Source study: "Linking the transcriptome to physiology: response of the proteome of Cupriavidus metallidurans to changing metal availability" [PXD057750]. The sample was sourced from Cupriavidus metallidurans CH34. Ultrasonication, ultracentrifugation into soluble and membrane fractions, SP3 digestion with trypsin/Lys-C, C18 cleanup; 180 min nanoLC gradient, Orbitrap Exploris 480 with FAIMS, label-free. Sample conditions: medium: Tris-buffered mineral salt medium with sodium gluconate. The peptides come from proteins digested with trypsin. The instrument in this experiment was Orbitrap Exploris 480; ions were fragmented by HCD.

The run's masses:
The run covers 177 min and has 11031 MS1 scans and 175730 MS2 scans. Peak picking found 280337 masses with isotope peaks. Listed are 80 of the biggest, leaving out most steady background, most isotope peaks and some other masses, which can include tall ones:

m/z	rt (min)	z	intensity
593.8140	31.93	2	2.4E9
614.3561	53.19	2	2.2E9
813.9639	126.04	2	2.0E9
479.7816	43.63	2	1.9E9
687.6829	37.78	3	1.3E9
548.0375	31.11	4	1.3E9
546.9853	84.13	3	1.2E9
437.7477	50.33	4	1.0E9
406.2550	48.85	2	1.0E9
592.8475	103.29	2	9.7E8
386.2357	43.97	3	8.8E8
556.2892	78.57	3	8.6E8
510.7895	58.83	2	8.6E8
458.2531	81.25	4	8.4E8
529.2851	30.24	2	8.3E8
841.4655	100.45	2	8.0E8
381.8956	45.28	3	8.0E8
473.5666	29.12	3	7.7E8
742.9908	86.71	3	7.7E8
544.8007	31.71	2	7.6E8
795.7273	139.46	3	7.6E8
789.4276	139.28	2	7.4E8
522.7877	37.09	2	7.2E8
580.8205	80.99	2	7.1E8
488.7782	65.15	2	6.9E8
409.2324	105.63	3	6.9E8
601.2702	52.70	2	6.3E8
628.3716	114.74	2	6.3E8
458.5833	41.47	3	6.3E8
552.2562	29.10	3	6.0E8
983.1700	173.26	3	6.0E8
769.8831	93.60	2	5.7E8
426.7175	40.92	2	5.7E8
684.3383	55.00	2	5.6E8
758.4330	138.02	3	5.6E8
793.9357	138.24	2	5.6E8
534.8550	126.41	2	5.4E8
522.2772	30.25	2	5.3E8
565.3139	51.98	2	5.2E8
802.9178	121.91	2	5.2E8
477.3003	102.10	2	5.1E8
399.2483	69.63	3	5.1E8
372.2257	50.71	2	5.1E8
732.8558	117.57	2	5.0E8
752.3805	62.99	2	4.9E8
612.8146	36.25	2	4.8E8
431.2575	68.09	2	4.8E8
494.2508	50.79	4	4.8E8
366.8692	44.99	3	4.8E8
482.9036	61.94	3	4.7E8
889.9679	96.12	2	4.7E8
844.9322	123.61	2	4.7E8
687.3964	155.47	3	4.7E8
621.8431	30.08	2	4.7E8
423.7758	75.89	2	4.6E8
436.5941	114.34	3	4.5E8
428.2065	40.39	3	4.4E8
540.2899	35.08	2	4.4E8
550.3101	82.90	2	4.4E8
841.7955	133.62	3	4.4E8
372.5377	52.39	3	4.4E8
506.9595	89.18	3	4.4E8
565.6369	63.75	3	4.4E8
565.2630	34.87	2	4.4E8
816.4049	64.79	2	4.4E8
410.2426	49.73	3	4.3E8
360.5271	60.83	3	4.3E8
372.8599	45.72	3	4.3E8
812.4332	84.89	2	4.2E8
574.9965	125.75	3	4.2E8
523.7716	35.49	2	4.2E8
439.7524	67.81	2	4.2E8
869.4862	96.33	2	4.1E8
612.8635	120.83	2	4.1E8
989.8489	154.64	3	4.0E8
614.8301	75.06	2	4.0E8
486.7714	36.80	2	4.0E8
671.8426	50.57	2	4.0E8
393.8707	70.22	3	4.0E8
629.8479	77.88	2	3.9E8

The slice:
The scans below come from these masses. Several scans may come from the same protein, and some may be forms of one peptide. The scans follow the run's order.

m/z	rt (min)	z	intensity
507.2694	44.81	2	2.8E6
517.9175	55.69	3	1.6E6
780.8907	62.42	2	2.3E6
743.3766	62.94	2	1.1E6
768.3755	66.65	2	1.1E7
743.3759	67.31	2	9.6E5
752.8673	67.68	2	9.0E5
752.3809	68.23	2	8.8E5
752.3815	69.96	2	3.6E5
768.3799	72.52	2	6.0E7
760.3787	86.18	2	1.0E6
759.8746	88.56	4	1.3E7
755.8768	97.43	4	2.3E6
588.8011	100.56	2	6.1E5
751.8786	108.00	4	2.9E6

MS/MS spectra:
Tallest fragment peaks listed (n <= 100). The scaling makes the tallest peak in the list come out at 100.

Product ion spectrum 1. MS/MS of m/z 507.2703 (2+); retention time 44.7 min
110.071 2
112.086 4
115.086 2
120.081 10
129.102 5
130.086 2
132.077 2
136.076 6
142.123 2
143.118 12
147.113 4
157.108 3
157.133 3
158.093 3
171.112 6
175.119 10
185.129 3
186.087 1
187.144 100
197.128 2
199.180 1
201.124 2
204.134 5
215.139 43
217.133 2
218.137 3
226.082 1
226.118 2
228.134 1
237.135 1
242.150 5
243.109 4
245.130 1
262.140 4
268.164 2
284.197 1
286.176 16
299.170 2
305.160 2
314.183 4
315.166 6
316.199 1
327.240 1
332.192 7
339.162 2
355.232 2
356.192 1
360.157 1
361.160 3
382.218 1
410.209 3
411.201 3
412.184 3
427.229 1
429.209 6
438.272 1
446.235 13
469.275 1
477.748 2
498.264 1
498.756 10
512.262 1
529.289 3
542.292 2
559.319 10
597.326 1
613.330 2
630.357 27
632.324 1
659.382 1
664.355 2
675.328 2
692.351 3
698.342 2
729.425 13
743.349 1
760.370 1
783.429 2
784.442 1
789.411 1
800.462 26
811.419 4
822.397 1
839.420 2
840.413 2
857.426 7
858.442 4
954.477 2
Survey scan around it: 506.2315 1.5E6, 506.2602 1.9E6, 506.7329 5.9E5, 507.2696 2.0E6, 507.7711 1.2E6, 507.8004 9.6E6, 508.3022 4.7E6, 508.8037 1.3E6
Possible identities: {"RPQFYFR": "90%"}
Ions assigned: 175.119 [y1]; 632.324 [y4]; 760.370 [y5]; 857.426 [y6]; 382.218 [b3]; 529.289 [b4]; 692.351 [b5]; 839.420 [b6]; 157.108 [y1-H2O]; 158.093 [y1-NH3]; 305.160 [y2-NH3]; 743.349 [y5-NH3]; 840.413 [y6-NH3]; 237.135 [b2-NH3]; 512.262 [b4-NH3]; 675.328 [b5-NH3]; 822.397 [b6-NH3]; 411.201 [b6-H2O++]; 664.355 [a5]; 811.419 [a6]; 498.264 [parent-H2O++]; 498.756 [parent-NH3++]; 112.086 [immonium R-NH3]; 120.081 [immonium F]; 136.076 [immonium Y]

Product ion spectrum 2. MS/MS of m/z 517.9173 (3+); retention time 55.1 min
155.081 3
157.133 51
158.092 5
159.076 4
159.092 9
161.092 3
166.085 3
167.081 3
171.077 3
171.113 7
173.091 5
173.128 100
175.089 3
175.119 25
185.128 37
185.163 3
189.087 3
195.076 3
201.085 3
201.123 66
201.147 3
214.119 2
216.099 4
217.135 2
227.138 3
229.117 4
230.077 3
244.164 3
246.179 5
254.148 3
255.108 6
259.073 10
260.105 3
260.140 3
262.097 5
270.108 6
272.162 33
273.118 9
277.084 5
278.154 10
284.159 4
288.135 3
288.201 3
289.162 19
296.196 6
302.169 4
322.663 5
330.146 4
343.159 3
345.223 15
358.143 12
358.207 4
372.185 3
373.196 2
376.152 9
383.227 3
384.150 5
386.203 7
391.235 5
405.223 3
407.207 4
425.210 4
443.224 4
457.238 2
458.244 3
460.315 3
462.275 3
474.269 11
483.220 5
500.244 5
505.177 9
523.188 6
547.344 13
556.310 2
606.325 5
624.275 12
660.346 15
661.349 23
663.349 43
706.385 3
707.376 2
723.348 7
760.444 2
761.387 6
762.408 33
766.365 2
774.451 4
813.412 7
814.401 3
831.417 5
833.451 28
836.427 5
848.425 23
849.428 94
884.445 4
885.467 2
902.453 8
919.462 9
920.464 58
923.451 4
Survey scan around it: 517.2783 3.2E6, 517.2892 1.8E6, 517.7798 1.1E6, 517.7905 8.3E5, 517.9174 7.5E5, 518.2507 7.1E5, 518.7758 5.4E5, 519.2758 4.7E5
Possible identities: {"EM[Oxidation]VM[Oxidation]PGDNVSITVK": "90%"}
Ions assigned: 246.179 [y2]; 460.315 [y4]; 547.344 [y5]; 760.444 [y7]; 277.084 [b2]; 376.152 [b3]; 523.188 [b4]; 458.244 [y9-NH3++]; 259.073 [b2-H2O]; 358.143 [b3-H2O]; 505.177 [b4-H2O]
Likely also present: IASTWEGIR/2 at m/z 516.78, with 175.119 [y1]; 185.128 [b2]; 272.162 [b3]; 288.201 [y2]; 345.223 [y3]; 660.346 [y5]; 761.387 [y6]; 848.425 [y7]; 919.462 [y8]

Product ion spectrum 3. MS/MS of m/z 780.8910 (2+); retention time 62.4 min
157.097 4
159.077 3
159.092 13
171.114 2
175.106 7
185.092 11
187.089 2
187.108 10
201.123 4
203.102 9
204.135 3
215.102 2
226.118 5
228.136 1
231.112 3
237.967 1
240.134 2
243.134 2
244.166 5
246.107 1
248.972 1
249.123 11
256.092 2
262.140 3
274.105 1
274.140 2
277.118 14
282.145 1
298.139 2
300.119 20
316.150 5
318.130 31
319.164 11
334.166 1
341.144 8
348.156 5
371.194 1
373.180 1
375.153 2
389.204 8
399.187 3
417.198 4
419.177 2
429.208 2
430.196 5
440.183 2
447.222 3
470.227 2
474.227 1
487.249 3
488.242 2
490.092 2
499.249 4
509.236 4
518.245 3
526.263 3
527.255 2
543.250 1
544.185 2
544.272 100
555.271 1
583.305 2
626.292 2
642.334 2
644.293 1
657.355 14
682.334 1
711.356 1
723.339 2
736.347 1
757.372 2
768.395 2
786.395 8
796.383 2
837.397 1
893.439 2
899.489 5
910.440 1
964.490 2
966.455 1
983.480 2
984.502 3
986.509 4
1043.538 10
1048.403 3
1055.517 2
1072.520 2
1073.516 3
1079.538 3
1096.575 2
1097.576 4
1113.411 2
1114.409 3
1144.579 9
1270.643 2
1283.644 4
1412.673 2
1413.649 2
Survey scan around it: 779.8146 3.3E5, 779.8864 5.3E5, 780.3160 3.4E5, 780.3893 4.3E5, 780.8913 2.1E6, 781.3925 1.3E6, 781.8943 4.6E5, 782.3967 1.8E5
Possible identities: {"TTDVTGSIELPQDK[Carbamidomethyl]": "75%"}
Ions assigned: 204.135 [y1]; 319.164 [y2]; 447.222 [y3]; 544.272 [y4]; 657.355 [y5]; 786.395 [y6]; 899.489 [y7]; 986.509 [y8]; 1043.538 [y9]; 1144.579 [y10]; 203.102 [b2]; 318.130 [b3]; 417.198 [b4]; 518.245 [b5]; 187.108 [y1-NH3]; 429.208 [y3-H2O]; 430.196 [y3-NH3]; 526.263 [y4-H2O]; 527.255 [y4-NH3]; 768.395 [y6-H2O]; 185.092 [b2-H2O]; 300.119 [b3-H2O]; 399.187 [b4-H2O]; 644.293 [b7-H2O]; 757.372 [b8-H2O]; 175.106 [a2]; 389.204 [a4]; 159.077 [internal TG]; 201.123 [internal VT]; 215.102 [internal DV]; 226.118 [internal PQ]; 243.134 [internal IE]; 246.107 [internal TGS]; 298.139 [internal TDV-H2O]; 316.150 [internal TDV]; 341.144 [internal PQD]

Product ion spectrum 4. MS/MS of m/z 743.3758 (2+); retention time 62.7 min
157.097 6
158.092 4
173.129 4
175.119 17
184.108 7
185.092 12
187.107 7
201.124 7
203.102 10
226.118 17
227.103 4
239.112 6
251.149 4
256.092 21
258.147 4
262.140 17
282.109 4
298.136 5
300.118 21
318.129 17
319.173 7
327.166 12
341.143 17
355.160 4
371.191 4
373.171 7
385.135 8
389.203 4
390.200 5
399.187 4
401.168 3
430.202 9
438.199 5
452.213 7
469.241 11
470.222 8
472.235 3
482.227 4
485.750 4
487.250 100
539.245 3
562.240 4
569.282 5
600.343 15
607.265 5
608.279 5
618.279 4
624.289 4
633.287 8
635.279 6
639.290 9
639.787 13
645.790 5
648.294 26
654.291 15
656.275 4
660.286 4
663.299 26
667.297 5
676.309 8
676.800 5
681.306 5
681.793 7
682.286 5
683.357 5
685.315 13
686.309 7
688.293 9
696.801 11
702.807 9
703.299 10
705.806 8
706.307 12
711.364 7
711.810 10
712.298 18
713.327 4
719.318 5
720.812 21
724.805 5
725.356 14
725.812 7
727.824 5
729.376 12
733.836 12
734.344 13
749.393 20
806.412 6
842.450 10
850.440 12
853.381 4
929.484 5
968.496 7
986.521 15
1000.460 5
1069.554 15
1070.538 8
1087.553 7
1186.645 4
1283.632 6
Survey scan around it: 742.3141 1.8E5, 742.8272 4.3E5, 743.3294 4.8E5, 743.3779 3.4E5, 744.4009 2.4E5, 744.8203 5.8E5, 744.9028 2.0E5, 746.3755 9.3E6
Possible identities: {"TTD[Dehydrated]VTGSIELPQDK": "50%", "TTDVT[Dehydrated]GSIELPQDK": "35%"}
The doubt is over which residue is modified.
Ions assigned (first sequence): 262.140 [y2]; 390.200 [y3]; 487.250 [y4]; 600.343 [y5]; 729.376 [y6]; 842.450 [y7]; 929.484 [y8]; 986.521 [y9]; 1087.553 [y10]; 1186.645 [y11]; 1283.632 [y12]; 203.102 [b2]; 300.118 [b3]; 399.187 [b4]; 373.171 [y3-NH3]; 469.241 [y4-H2O]; 470.222 [y4-NH3]; 711.364 [y6-H2O]; 968.496 [y9-H2O]; 1069.554 [y10-H2O]; 1070.538 [y10-NH3]; 185.092 [b2-H2O]; 282.109 [b3-H2O]; 482.227 [b5-H2O]; 539.245 [b6-H2O]; 371.191 [a4]; 258.147 [internal VTG]; 341.143 [internal PQD]; 355.160 [internal D[Dehydrated]VTG]

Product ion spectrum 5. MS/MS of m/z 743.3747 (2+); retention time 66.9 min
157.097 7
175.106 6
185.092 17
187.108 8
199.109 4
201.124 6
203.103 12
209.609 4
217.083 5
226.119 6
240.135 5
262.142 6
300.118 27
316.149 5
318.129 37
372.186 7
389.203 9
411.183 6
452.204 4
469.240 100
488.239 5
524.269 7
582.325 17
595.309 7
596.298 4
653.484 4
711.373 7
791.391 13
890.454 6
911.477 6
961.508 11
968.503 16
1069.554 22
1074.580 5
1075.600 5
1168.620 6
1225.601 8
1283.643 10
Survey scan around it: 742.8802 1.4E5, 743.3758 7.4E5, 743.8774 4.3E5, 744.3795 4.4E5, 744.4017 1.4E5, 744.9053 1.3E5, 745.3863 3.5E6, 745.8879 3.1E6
Possible identities: {"TTDVTGSIELPQD[Dehydrated]K": "85%"}
Ions assigned: 372.186 [y3]; 469.240 [y4]; 582.325 [y5]; 711.373 [y6]; 911.477 [y8]; 968.503 [y9]; 1069.554 [y10]; 1168.620 [y11]; 1283.643 [y12]; 203.103 [b2]; 318.129 [b3]; 226.119 [y2-H2O]; 185.092 [b2-H2O]; 300.118 [b3-H2O]; 1225.601 [b12-NH3]; 175.106 [a2]; 201.124 [internal VT]; 217.083 [internal TD]; 316.149 [internal TDV]

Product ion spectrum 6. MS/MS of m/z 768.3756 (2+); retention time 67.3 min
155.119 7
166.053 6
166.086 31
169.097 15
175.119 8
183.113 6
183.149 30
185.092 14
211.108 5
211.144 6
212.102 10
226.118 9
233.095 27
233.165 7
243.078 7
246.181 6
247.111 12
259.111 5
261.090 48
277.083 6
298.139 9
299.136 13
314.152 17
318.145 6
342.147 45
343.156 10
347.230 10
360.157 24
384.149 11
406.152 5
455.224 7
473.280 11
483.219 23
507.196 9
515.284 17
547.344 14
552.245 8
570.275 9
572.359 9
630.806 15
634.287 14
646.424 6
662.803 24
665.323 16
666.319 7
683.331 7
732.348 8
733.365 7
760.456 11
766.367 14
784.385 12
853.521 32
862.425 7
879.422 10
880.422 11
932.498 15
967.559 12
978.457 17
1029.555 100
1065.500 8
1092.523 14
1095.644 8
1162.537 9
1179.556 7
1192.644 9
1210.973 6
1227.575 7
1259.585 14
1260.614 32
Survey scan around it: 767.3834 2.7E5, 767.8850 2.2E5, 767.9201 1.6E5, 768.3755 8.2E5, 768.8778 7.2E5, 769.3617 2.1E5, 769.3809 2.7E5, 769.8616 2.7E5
Against scan 2, the neutral mass is about 15.99 Da lighter. Recurring here: that scan's y2, y5 and y7. Shifted by that mass: scan 2's b2 to 261.090, b3 to 360.157, b4 to 507.196.
Possible identities: {"EMVM[Oxidation]PGDNVSITVK": "99%"}
Ions assigned: 246.181 [y2]; 347.230 [y3]; 547.344 [y5]; 646.424 [y6]; 760.456 [y7]; 932.498 [y9]; 1029.555 [y10]; 515.284 [y10++]; 261.090 [b2]; 360.157 [b3]; 507.196 [b4]; 243.078 [b2-H2O]; 342.147 [b3-H2O]; 233.095 [a2]; 384.149 [internal PGDN]; 483.219 [internal PGDNV]

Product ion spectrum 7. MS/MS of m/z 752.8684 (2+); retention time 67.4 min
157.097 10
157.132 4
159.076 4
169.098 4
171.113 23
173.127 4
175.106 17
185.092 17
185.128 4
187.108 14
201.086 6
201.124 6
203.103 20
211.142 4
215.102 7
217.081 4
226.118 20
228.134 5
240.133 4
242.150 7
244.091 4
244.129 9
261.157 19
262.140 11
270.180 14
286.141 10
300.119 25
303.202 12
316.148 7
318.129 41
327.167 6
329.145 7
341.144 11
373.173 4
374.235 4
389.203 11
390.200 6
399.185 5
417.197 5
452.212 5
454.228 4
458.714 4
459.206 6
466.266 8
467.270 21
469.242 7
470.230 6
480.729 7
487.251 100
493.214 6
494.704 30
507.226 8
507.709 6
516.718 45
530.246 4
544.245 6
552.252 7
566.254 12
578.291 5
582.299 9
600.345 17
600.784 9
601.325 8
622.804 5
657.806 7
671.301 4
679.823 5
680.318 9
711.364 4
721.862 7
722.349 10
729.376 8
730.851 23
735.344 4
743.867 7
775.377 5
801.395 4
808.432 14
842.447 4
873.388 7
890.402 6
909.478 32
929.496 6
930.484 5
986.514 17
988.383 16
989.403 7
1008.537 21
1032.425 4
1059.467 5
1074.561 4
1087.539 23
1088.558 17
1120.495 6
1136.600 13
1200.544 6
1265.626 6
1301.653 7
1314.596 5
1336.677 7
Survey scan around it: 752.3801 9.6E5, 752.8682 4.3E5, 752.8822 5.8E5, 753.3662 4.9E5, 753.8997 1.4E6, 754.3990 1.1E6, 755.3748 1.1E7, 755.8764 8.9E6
Possible identities: {"TTDVTGSIELPQDK as its M+1 isotope": "50%"}
Ions assigned: 262.140 [y2]; 390.200 [y3]; 487.251 [y4]; 729.376 [y6]; 929.496 [y8]; 986.514 [y9]; 1301.653 [y12]; 203.103 [b2]; 318.129 [b3]; 417.197 [b4]; 775.377 [b8]; 244.129 [y2-H2O]; 373.173 [y3-NH3]; 469.242 [y4-H2O]; 470.230 [y4-NH3]; 711.364 [y6-H2O]; 185.092 [b2-H2O]; 300.119 [b3-H2O]; 399.185 [b4-H2O]; 175.106 [a2]; 389.203 [a4]; 743.867 [parent-NH3++]; 316.148 [internal TDV]; 341.144 [internal PQD]; 454.228 [internal LPQD]

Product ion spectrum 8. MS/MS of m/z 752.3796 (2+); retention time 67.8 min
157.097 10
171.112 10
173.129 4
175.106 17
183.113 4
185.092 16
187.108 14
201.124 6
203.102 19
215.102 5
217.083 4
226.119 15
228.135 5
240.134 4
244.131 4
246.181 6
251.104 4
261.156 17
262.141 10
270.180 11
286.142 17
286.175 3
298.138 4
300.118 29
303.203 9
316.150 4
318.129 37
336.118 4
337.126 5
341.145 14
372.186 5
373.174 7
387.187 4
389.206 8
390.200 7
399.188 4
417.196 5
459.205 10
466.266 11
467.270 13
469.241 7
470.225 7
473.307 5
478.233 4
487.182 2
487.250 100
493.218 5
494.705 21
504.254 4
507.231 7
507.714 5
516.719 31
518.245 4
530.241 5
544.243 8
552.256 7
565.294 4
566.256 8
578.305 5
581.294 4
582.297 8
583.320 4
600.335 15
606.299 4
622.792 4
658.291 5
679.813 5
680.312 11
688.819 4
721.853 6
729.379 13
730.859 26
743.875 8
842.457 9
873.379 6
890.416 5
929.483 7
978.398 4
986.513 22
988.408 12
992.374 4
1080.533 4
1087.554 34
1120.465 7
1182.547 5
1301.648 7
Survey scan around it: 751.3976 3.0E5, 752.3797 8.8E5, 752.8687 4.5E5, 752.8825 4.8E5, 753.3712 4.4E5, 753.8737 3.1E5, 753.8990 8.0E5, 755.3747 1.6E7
Compared with scan 5, the neutral mass is about 18.01 Da heavier. Recurring here: that scan's b2 and b3. Shifted by that mass: scan 5's y3 to 390.200, y4 to 487.250, y5 to 600.335, y6 to 729.379, y8 to 929.483.
Possible identities: {"TTDVTGSIELPQDK": "99%"}
Ions assigned: 262.141 [y2]; 390.200 [y3]; 487.250 [y4]; 600.335 [y5]; 729.379 [y6]; 842.457 [y7]; 929.483 [y8]; 986.513 [y9]; 1087.554 [y10]; 1301.648 [y12]; 203.102 [b2]; 318.129 [b3]; 417.196 [b4]; 518.245 [b5]; 244.131 [y2-H2O]; 372.186 [y3-H2O]; 373.174 [y3-NH3]; 469.241 [y4-H2O]; 470.225 [y4-NH3]; 185.092 [b2-H2O]; 300.118 [b3-H2O]; 399.188 [b4-H2O]; 175.106 [a2]; 743.875 [parent-NH3++]; 173.129 [internal VT-CO]; 183.113 [internal VT-H2O]; 187.108 [internal DV-CO]; 201.124 [internal VT]; 215.102 [internal DV]; 217.083 [internal TD]; 226.119 [internal PQ]; 298.138 [internal TDV-H2O]; 316.150 [internal TDV]; 341.145 [internal PQD]; 387.187 [internal GSIE]

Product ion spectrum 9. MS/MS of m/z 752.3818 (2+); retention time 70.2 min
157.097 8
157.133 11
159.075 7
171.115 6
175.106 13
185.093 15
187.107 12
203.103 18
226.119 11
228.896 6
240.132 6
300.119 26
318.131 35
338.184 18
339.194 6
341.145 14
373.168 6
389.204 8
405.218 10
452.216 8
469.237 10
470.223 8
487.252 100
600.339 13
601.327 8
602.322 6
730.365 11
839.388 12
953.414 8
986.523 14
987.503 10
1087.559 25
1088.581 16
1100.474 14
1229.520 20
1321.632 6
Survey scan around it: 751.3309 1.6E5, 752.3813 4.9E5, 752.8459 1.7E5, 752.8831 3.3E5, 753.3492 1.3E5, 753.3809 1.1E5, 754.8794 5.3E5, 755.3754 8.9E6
The same precursor as scan 8, but 2 min later. The peaks in common include that scan's b2, b3, y4, y5, y9 and y10.
Possible identities: {"TTDVTGSIELPQDK": "90%"}
Ions assigned: 487.252 [y4]; 600.339 [y5]; 986.523 [y9]; 1087.559 [y10]; 203.103 [b2]; 318.131 [b3]; 373.168 [y3-NH3]; 469.237 [y4-H2O]; 470.223 [y4-NH3]; 185.093 [b2-H2O]; 300.119 [b3-H2O]; 175.106 [a2]; 159.075 [internal TG]; 226.119 [internal PQ]; 341.145 [internal PQD]

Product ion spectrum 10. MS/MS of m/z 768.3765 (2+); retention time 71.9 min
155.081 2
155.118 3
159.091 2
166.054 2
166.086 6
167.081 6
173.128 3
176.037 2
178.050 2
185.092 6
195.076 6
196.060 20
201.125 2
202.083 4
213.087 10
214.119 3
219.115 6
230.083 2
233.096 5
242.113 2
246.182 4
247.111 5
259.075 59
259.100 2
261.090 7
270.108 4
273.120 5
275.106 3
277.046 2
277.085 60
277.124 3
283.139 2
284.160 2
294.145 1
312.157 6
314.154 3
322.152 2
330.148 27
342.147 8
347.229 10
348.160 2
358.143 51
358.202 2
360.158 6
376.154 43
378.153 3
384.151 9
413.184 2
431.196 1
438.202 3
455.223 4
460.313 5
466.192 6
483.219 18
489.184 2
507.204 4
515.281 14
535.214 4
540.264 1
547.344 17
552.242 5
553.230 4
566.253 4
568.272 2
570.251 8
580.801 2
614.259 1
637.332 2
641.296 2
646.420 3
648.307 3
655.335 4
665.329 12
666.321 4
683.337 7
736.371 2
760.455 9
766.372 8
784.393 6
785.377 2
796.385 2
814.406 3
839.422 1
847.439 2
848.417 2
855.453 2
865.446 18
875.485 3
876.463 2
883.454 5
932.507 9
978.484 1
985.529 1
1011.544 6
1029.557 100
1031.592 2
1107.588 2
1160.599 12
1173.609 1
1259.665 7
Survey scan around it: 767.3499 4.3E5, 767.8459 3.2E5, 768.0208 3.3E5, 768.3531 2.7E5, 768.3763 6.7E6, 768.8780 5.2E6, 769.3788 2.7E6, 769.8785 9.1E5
Same precursor as scan 6, but 5 min later. A modification may sit on another residue here, which would move the fragments between the two sites. Shared peaks include scan 6's y2, y3, y5, y6, y7, y9, y10 and y10++.
Possible identities: {"EM[Oxidation]VMPGDNVSITVK": "99%"}
Ions assigned: 246.182 [y2]; 347.229 [y3]; 460.313 [y4]; 547.344 [y5]; 646.420 [y6]; 760.455 [y7]; 875.485 [y8]; 932.507 [y9]; 1029.557 [y10]; 515.281 [y10++]; 1160.599 [y11]; 580.801 [y11++]; 1259.665 [y12]; 277.085 [b2]; 376.154 [b3]; 1011.544 [y10-H2O]; 213.087 [b2-CH4SO]; 259.075 [b2-H2O]; 312.157 [b3-CH4SO]; 358.143 [b3-H2O]; 489.184 [b4-H2O]; 348.160 [a3]; 155.081 [internal PG]; 173.128 [internal SI-CO]; 201.125 [internal SI]; 214.119 [internal NV]; 219.115 [internal M[Oxidation]V-CO]; 247.111 [internal M[Oxidation]V]; 270.108 [internal PGD]; 378.153 [internal M[Oxidation]VM]; 384.151 [internal PGDN]; 483.219 [internal PGDNV]; 570.251 [internal PGDNVS]

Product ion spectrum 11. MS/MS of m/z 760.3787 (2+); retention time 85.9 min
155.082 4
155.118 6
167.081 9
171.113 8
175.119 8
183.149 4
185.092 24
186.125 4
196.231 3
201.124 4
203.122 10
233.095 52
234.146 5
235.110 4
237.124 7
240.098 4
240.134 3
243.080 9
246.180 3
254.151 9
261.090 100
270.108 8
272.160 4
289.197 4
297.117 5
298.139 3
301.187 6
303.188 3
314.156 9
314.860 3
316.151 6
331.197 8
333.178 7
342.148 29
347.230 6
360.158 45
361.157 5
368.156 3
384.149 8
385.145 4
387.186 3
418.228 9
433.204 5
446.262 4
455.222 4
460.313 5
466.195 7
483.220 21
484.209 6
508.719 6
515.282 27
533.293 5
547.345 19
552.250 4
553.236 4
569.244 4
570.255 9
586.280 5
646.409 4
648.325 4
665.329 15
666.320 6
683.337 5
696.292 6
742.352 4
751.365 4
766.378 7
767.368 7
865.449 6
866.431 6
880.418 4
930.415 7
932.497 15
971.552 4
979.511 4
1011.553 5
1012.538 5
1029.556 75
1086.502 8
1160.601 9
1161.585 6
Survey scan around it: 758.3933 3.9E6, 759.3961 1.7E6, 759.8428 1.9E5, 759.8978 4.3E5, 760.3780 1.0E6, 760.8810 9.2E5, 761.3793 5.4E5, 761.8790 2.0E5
Relative to scan 6, this peptide measures about 15.99 Da lighter. Shared peaks include that scan's b3, y2, y3, y5, y6, y9, y10 and y10++.
Possible identities: {"EMVMPGDNVSITVK": "99%"}
Ions assigned: 246.180 [y2]; 347.230 [y3]; 460.313 [y4]; 547.345 [y5]; 646.409 [y6]; 932.497 [y9]; 1029.556 [y10]; 515.282 [y10++]; 1160.601 [y11]; 261.090 [b2]; 360.158 [b3]; 1011.553 [y10-H2O]; 1012.538 [y10-NH3]; 243.080 [b2-H2O]; 342.148 [b3-H2O]; 233.095 [a2]; 751.365 [parent-H2O++]; 155.082 [internal PG]; 201.124 [internal SI]; 270.108 [internal PGD]; 384.149 [internal PGDN]; 483.220 [internal PGDNV]; 570.255 [internal PGDNVS]
Likely also present: GLTYGVDSYFSPSK/2 at m/z 760.87, with 171.113 [b2]; 234.146 [y2]; 272.160 [b3]; 331.197 [y3]; 418.228 [y4]; 930.415 [y8]; 1086.502 [y10]

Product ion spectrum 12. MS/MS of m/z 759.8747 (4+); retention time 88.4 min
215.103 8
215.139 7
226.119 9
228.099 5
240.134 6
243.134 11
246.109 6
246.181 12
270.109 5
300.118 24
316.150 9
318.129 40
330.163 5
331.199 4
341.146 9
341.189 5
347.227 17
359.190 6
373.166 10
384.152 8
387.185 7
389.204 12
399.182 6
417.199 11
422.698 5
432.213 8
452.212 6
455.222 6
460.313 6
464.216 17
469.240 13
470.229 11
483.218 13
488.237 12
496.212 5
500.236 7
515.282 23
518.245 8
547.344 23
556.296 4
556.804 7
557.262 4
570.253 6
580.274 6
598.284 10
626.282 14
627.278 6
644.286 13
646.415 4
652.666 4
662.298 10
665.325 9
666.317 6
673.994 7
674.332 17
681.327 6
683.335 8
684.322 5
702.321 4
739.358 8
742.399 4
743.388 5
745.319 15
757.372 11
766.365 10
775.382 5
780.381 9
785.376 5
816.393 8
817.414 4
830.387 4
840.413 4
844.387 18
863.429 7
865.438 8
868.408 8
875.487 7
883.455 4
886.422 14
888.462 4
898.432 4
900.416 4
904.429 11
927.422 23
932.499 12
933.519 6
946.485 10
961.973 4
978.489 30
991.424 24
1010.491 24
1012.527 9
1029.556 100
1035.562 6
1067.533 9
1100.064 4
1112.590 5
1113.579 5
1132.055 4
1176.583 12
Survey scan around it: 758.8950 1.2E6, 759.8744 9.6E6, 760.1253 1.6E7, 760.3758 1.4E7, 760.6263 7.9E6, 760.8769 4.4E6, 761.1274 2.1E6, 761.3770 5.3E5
Relative to scan 2, this peptide measures about 1484.74 Da heavier. Shared peaks include scan 2's y2, y4 and y5.
Possible identities: {"TTDVTGSIELPQDKEM[Oxidation]VM[Oxidation]PGDNVSITVK": "99%"}
Ions assigned: 246.181 [y2]; 347.227 [y3]; 460.313 [y4]; 547.344 [y5]; 646.415 [y6]; 875.487 [y8]; 932.499 [y9]; 1029.556 [y10]; 515.282 [y10++]; 1176.583 [y11]; 840.413 [y15++]; 961.973 [y17++]; 1010.491 [y18++]; 673.994 [y18+++]; 318.129 [b3]; 417.199 [b4]; 518.245 [b5]; 662.298 [b7]; 775.382 [b8]; 904.429 [b9]; 1012.527 [y10-NH3]; 1112.590 [y11-CH4SO]; 978.489 [y18-CH4SO++]; 300.118 [b3-H2O]; 399.182 [b4-H2O]; 500.236 [b5-H2O]; 557.262 [b6-H2O]; 644.286 [b7-H2O]; 757.372 [b8-H2O]; 886.422 [b9-H2O]; 389.204 [a4]; 215.103 [internal DV]; 215.139 [internal IT]; 226.119 [internal PQ]; 228.099 [internal TGS-H2O]; 243.134 [internal IE]; 246.109 [internal TGS]; 270.109 [internal PGD]; 316.150 [internal TDV]; 330.163 [internal SIE]; 341.146 [internal PQD]; 359.190 [internal TGSI]; 384.152 [internal PGDN]; 387.185 [internal GSIE]; 469.240 [internal PQDK]; 483.218 [internal PGDNV]; 570.253 [internal PGDNVS]; 598.284 [internal PQDKE]; 745.319 [internal PQDKEM[Oxidation]]; 674.332 [y18+++ M+1]

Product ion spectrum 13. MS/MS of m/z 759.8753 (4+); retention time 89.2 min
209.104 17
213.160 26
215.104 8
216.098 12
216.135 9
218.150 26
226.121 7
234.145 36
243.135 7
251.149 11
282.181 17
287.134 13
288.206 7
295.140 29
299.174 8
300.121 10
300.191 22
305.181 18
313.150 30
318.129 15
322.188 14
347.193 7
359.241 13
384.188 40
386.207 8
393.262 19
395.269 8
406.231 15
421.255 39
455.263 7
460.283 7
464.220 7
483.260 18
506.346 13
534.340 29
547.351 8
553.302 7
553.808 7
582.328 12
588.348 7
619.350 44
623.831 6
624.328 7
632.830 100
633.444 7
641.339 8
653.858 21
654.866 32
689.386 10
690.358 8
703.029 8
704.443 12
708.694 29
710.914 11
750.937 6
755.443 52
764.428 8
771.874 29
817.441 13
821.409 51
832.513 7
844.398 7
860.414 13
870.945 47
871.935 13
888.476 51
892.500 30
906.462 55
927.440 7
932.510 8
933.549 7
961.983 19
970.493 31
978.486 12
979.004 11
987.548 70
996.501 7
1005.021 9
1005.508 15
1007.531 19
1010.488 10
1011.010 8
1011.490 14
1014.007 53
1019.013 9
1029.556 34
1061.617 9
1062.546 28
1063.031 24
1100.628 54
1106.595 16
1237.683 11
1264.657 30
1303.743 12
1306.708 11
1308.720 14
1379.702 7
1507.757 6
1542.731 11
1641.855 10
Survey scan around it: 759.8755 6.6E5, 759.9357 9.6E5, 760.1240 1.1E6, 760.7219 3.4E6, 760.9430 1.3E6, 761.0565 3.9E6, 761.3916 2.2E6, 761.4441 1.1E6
Same precursor as scan 12. The peaks in common include scan 12's b3, y9, y10 and y18++.
Possible identities: {"TTDVTGSIELPQDKEM[Oxidation]VM[Oxidation]PGDNVSITVK": "60%"}
Ions assigned: 932.510 [y9]; 1029.556 [y10]; 1010.488 [y18++]; 821.409 [y22+++]; 318.129 [b3]; 978.486 [y18-CH4SO++]; 300.121 [b3-H2O]
Likely also present: VLSIVDHPALDAIR/2 at m/z 759.94, with 213.160 [b2]; 300.191 [b3]; 359.241 [y3]; 755.443 [y7]; 764.428 [b7]; 892.500 [y8]; 1007.531 [y9]; 1106.595 [y10]; 1306.708 [y12]

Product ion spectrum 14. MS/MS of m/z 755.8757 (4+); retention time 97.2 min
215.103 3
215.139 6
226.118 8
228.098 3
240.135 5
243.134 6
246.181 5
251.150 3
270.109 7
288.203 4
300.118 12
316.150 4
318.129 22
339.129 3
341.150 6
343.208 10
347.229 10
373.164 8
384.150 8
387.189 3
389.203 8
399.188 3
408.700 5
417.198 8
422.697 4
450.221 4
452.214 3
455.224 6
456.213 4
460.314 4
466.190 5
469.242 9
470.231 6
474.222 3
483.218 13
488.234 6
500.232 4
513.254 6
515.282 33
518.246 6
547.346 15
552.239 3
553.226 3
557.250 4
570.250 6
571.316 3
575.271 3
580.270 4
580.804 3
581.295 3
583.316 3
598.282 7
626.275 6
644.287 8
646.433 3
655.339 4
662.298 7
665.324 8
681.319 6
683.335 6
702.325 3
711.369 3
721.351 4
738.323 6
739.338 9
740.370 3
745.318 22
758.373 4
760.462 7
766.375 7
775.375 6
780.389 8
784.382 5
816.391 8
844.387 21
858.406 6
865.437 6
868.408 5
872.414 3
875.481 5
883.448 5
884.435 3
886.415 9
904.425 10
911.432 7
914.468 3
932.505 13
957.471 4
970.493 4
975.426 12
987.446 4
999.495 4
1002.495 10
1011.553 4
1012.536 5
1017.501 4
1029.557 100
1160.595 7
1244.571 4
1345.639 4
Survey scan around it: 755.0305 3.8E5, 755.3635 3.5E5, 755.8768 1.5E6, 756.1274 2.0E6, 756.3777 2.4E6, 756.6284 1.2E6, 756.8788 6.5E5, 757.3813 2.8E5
Against scan 12, this peptide measures about 16.00 Da lighter. Recurring here: scan 12's y2, y3, y4, y5, y8, y9, y10 and y10++. Moved by the same mass, divided by the ion's charge: that scan's y11 to 1160.595, y18++ to 1002.495.
Possible identities: {"TTDVTGSIELPQDKEM[Oxidation]VMPGDNVSITVK": "98%"}
Ions assigned: 246.181 [y2]; 347.229 [y3]; 460.314 [y4]; 547.346 [y5]; 760.462 [y7]; 875.481 [y8]; 932.505 [y9]; 1029.557 [y10]; 515.282 [y10++]; 1160.595 [y11]; 580.804 [y11++]; 1002.495 [y18++]; 318.129 [b3]; 417.198 [b4]; 518.246 [b5]; 575.271 [b6]; 662.298 [b7]; 775.375 [b8]; 904.425 [b9]; 1017.501 [b10]; 1011.553 [y10-H2O]; 1012.536 [y10-NH3]; 970.493 [y18-CH4SO++]; 300.118 [b3-H2O]; 399.188 [b4-H2O]; 500.232 [b5-H2O]; 557.250 [b6-H2O]; 644.287 [b7-H2O]; 886.415 [b9-H2O]; 999.495 [b10-H2O]; 872.414 [b16-H2O++]; 389.203 [a4]; 215.103 [internal DV]; 215.139 [internal IT]; 226.118 [internal PQ]; 243.134 [internal IE]; 270.109 [internal PGD]; 316.150 [internal TDV]; 384.150 [internal PGDN]; 387.189 [internal GSIE]; 469.242 [internal PQDK]; 483.218 [internal PGDNV]; 570.250 [internal PGDNVS]; 598.282 [internal PQDKE]; 745.318 [internal PQDKEM[Oxidation]]

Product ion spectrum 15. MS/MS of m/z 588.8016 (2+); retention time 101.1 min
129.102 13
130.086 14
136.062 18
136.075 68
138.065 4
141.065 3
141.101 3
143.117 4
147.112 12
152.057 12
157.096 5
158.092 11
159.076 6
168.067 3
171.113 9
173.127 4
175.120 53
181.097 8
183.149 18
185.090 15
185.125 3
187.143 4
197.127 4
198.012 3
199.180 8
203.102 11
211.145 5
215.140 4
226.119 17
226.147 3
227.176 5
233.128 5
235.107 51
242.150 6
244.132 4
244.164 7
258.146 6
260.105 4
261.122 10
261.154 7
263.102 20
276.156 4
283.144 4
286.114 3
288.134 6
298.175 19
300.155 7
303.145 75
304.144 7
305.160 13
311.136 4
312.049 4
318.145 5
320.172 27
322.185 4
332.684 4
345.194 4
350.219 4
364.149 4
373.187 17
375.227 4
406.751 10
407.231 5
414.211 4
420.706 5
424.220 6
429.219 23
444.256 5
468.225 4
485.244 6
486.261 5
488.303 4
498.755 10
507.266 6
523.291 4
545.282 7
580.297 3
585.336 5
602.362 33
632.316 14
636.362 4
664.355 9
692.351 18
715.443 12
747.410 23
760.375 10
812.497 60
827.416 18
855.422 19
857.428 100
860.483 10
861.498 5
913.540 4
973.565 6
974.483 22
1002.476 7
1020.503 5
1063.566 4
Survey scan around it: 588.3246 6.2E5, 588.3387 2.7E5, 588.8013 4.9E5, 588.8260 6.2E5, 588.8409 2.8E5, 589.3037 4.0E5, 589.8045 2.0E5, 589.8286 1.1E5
Against scan 1, this peptide measures about 163.06 Da heavier. Shared peaks include that scan's y1, y4, y5 and y6. Moved by the same mass: scan 1's b3 to 545.282 (b4 here), b4 to 692.351 (b5 here), b5 to 855.422 (b6 here), b6 to 1002.476 (b7 here).
Possible identities: {"YRPQFYFR": "99%"}
Ions assigned: 175.120 [y1]; 322.185 [y2]; 485.244 [y3]; 632.316 [y4]; 760.375 [y5]; 857.428 [y6]; 429.219 [y6++]; 507.266 [y7++]; 320.172 [b2]; 545.282 [b4]; 692.351 [b5]; 855.422 [b6]; 1002.476 [b7]; 158.092 [y1-NH3]; 305.160 [y2-NH3]; 468.225 [y3-NH3]; 420.706 [y6-NH3++]; 498.755 [y7-NH3++]; 303.145 [b2-NH3]; 664.355 [a5]; 827.416 [a6]; 974.483 [a7]; 580.297 [parent-NH3++]; 226.119 [internal PQ]; 283.144 [internal FY-CO]; 311.136 [internal FY]; 373.187 [internal PQF]; 136.075 [immonium Y]

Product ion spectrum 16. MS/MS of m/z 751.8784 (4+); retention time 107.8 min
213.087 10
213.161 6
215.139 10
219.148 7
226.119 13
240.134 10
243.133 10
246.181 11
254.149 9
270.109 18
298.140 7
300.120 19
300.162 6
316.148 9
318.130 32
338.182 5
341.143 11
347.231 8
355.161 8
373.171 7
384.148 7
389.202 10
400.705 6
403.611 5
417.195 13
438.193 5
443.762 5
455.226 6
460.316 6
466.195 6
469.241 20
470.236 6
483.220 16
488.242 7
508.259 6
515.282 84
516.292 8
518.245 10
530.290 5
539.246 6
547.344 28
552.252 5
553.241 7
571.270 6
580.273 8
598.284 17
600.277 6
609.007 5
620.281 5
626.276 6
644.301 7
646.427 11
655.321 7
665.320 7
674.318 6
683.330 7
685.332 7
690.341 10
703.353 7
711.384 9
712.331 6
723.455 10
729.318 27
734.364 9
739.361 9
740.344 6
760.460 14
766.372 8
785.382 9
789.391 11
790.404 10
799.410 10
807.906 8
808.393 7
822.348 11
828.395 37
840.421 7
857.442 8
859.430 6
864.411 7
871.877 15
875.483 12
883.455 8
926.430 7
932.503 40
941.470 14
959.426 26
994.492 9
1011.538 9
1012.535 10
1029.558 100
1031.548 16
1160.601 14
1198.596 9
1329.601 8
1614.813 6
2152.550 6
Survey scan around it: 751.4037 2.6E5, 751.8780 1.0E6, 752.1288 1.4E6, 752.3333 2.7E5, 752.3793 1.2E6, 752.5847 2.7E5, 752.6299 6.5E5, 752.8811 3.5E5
Relative to scan 14, the neutral mass is about 15.99 Da lighter. The peaks in common include that scan's y4, y5, y7, y8, y9, y10, y10++ and y11. Moved by the same mass, divided by the ion's charge: scan 14's y18++ to 994.492.
Possible identities: {"TTDVTGSIELPQDKEMVMPGDNVSITVK": "99%"}
Ions assigned: 246.181 [y2]; 347.231 [y3]; 460.316 [y4]; 547.344 [y5]; 760.460 [y7]; 875.483 [y8]; 932.503 [y9]; 1029.558 [y10]; 515.282 [y10++]; 1160.601 [y11]; 994.492 [y18++]; 318.130 [b3]; 417.195 [b4]; 518.245 [b5]; 807.906 [b15++]; 1011.538 [y10-H2O]; 1012.535 [y10-NH3]; 300.120 [b3-H2O]; 734.364 [b14-H2O++]; 864.411 [b16-H2O++]; 389.202 [a4]; 270.109 [internal PGD]; 298.140 [internal TDV-H2O]; 316.148 [internal TDV]; 341.143 [internal PQD]; 355.161 [internal DKE-H2O]; 373.171 [internal DKE]; 469.241 [internal PQDK]; 483.220 [internal PGDNV]; 598.284 [internal PQDKE]

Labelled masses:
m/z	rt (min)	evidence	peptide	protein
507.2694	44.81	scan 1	RPQFYFR	tuf1
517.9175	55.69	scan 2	EM[Oxidation]VM[Oxidation]PGDNVSITVK	tuf1
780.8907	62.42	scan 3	TTDVTGSIELPQDK[Carbamidomethyl] (uncertain)	tuf1, if the peptide is right
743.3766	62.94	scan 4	TTD[Dehydrated]VTGSIELPQDK (site uncertain)	tuf1
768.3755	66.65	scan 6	EMVM[Oxidation]PGDNVSITVK	tuf1
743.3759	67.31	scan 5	TTDVTGSIELPQD[Dehydrated]K	tuf1
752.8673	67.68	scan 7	TTDVTGSIELPQDK as its M+1 isotope (uncertain)	tuf1, if the peptide is right
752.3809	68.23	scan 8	TTDVTGSIELPQDK	tuf1
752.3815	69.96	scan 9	TTDVTGSIELPQDK	tuf1
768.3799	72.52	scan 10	EM[Oxidation]VMPGDNVSITVK	tuf1
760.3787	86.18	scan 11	EMVMPGDNVSITVK	tuf1
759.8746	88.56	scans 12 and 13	TTDVTGSIELPQDKEM[Oxidation]VM[Oxidation]PGDNVSITVK	tuf1
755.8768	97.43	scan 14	TTDVTGSIELPQDKEM[Oxidation]VMPGDNVSITVK	tuf1
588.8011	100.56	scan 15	YRPQFYFR	tuf1
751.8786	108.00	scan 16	TTDVTGSIELPQDKEMVMPGDNVSITVK	tuf1

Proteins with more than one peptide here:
- Scans 1, 2, 4, 5, 6, 8, 9, 10, 11, 12, 14, 15 and 16: 5 peptides of Elongation factor Tu (tuf1, Q1LI13). These scans cover residues 329-364 of its 396 residues. Scans 3, 7 and 13 may belong here too.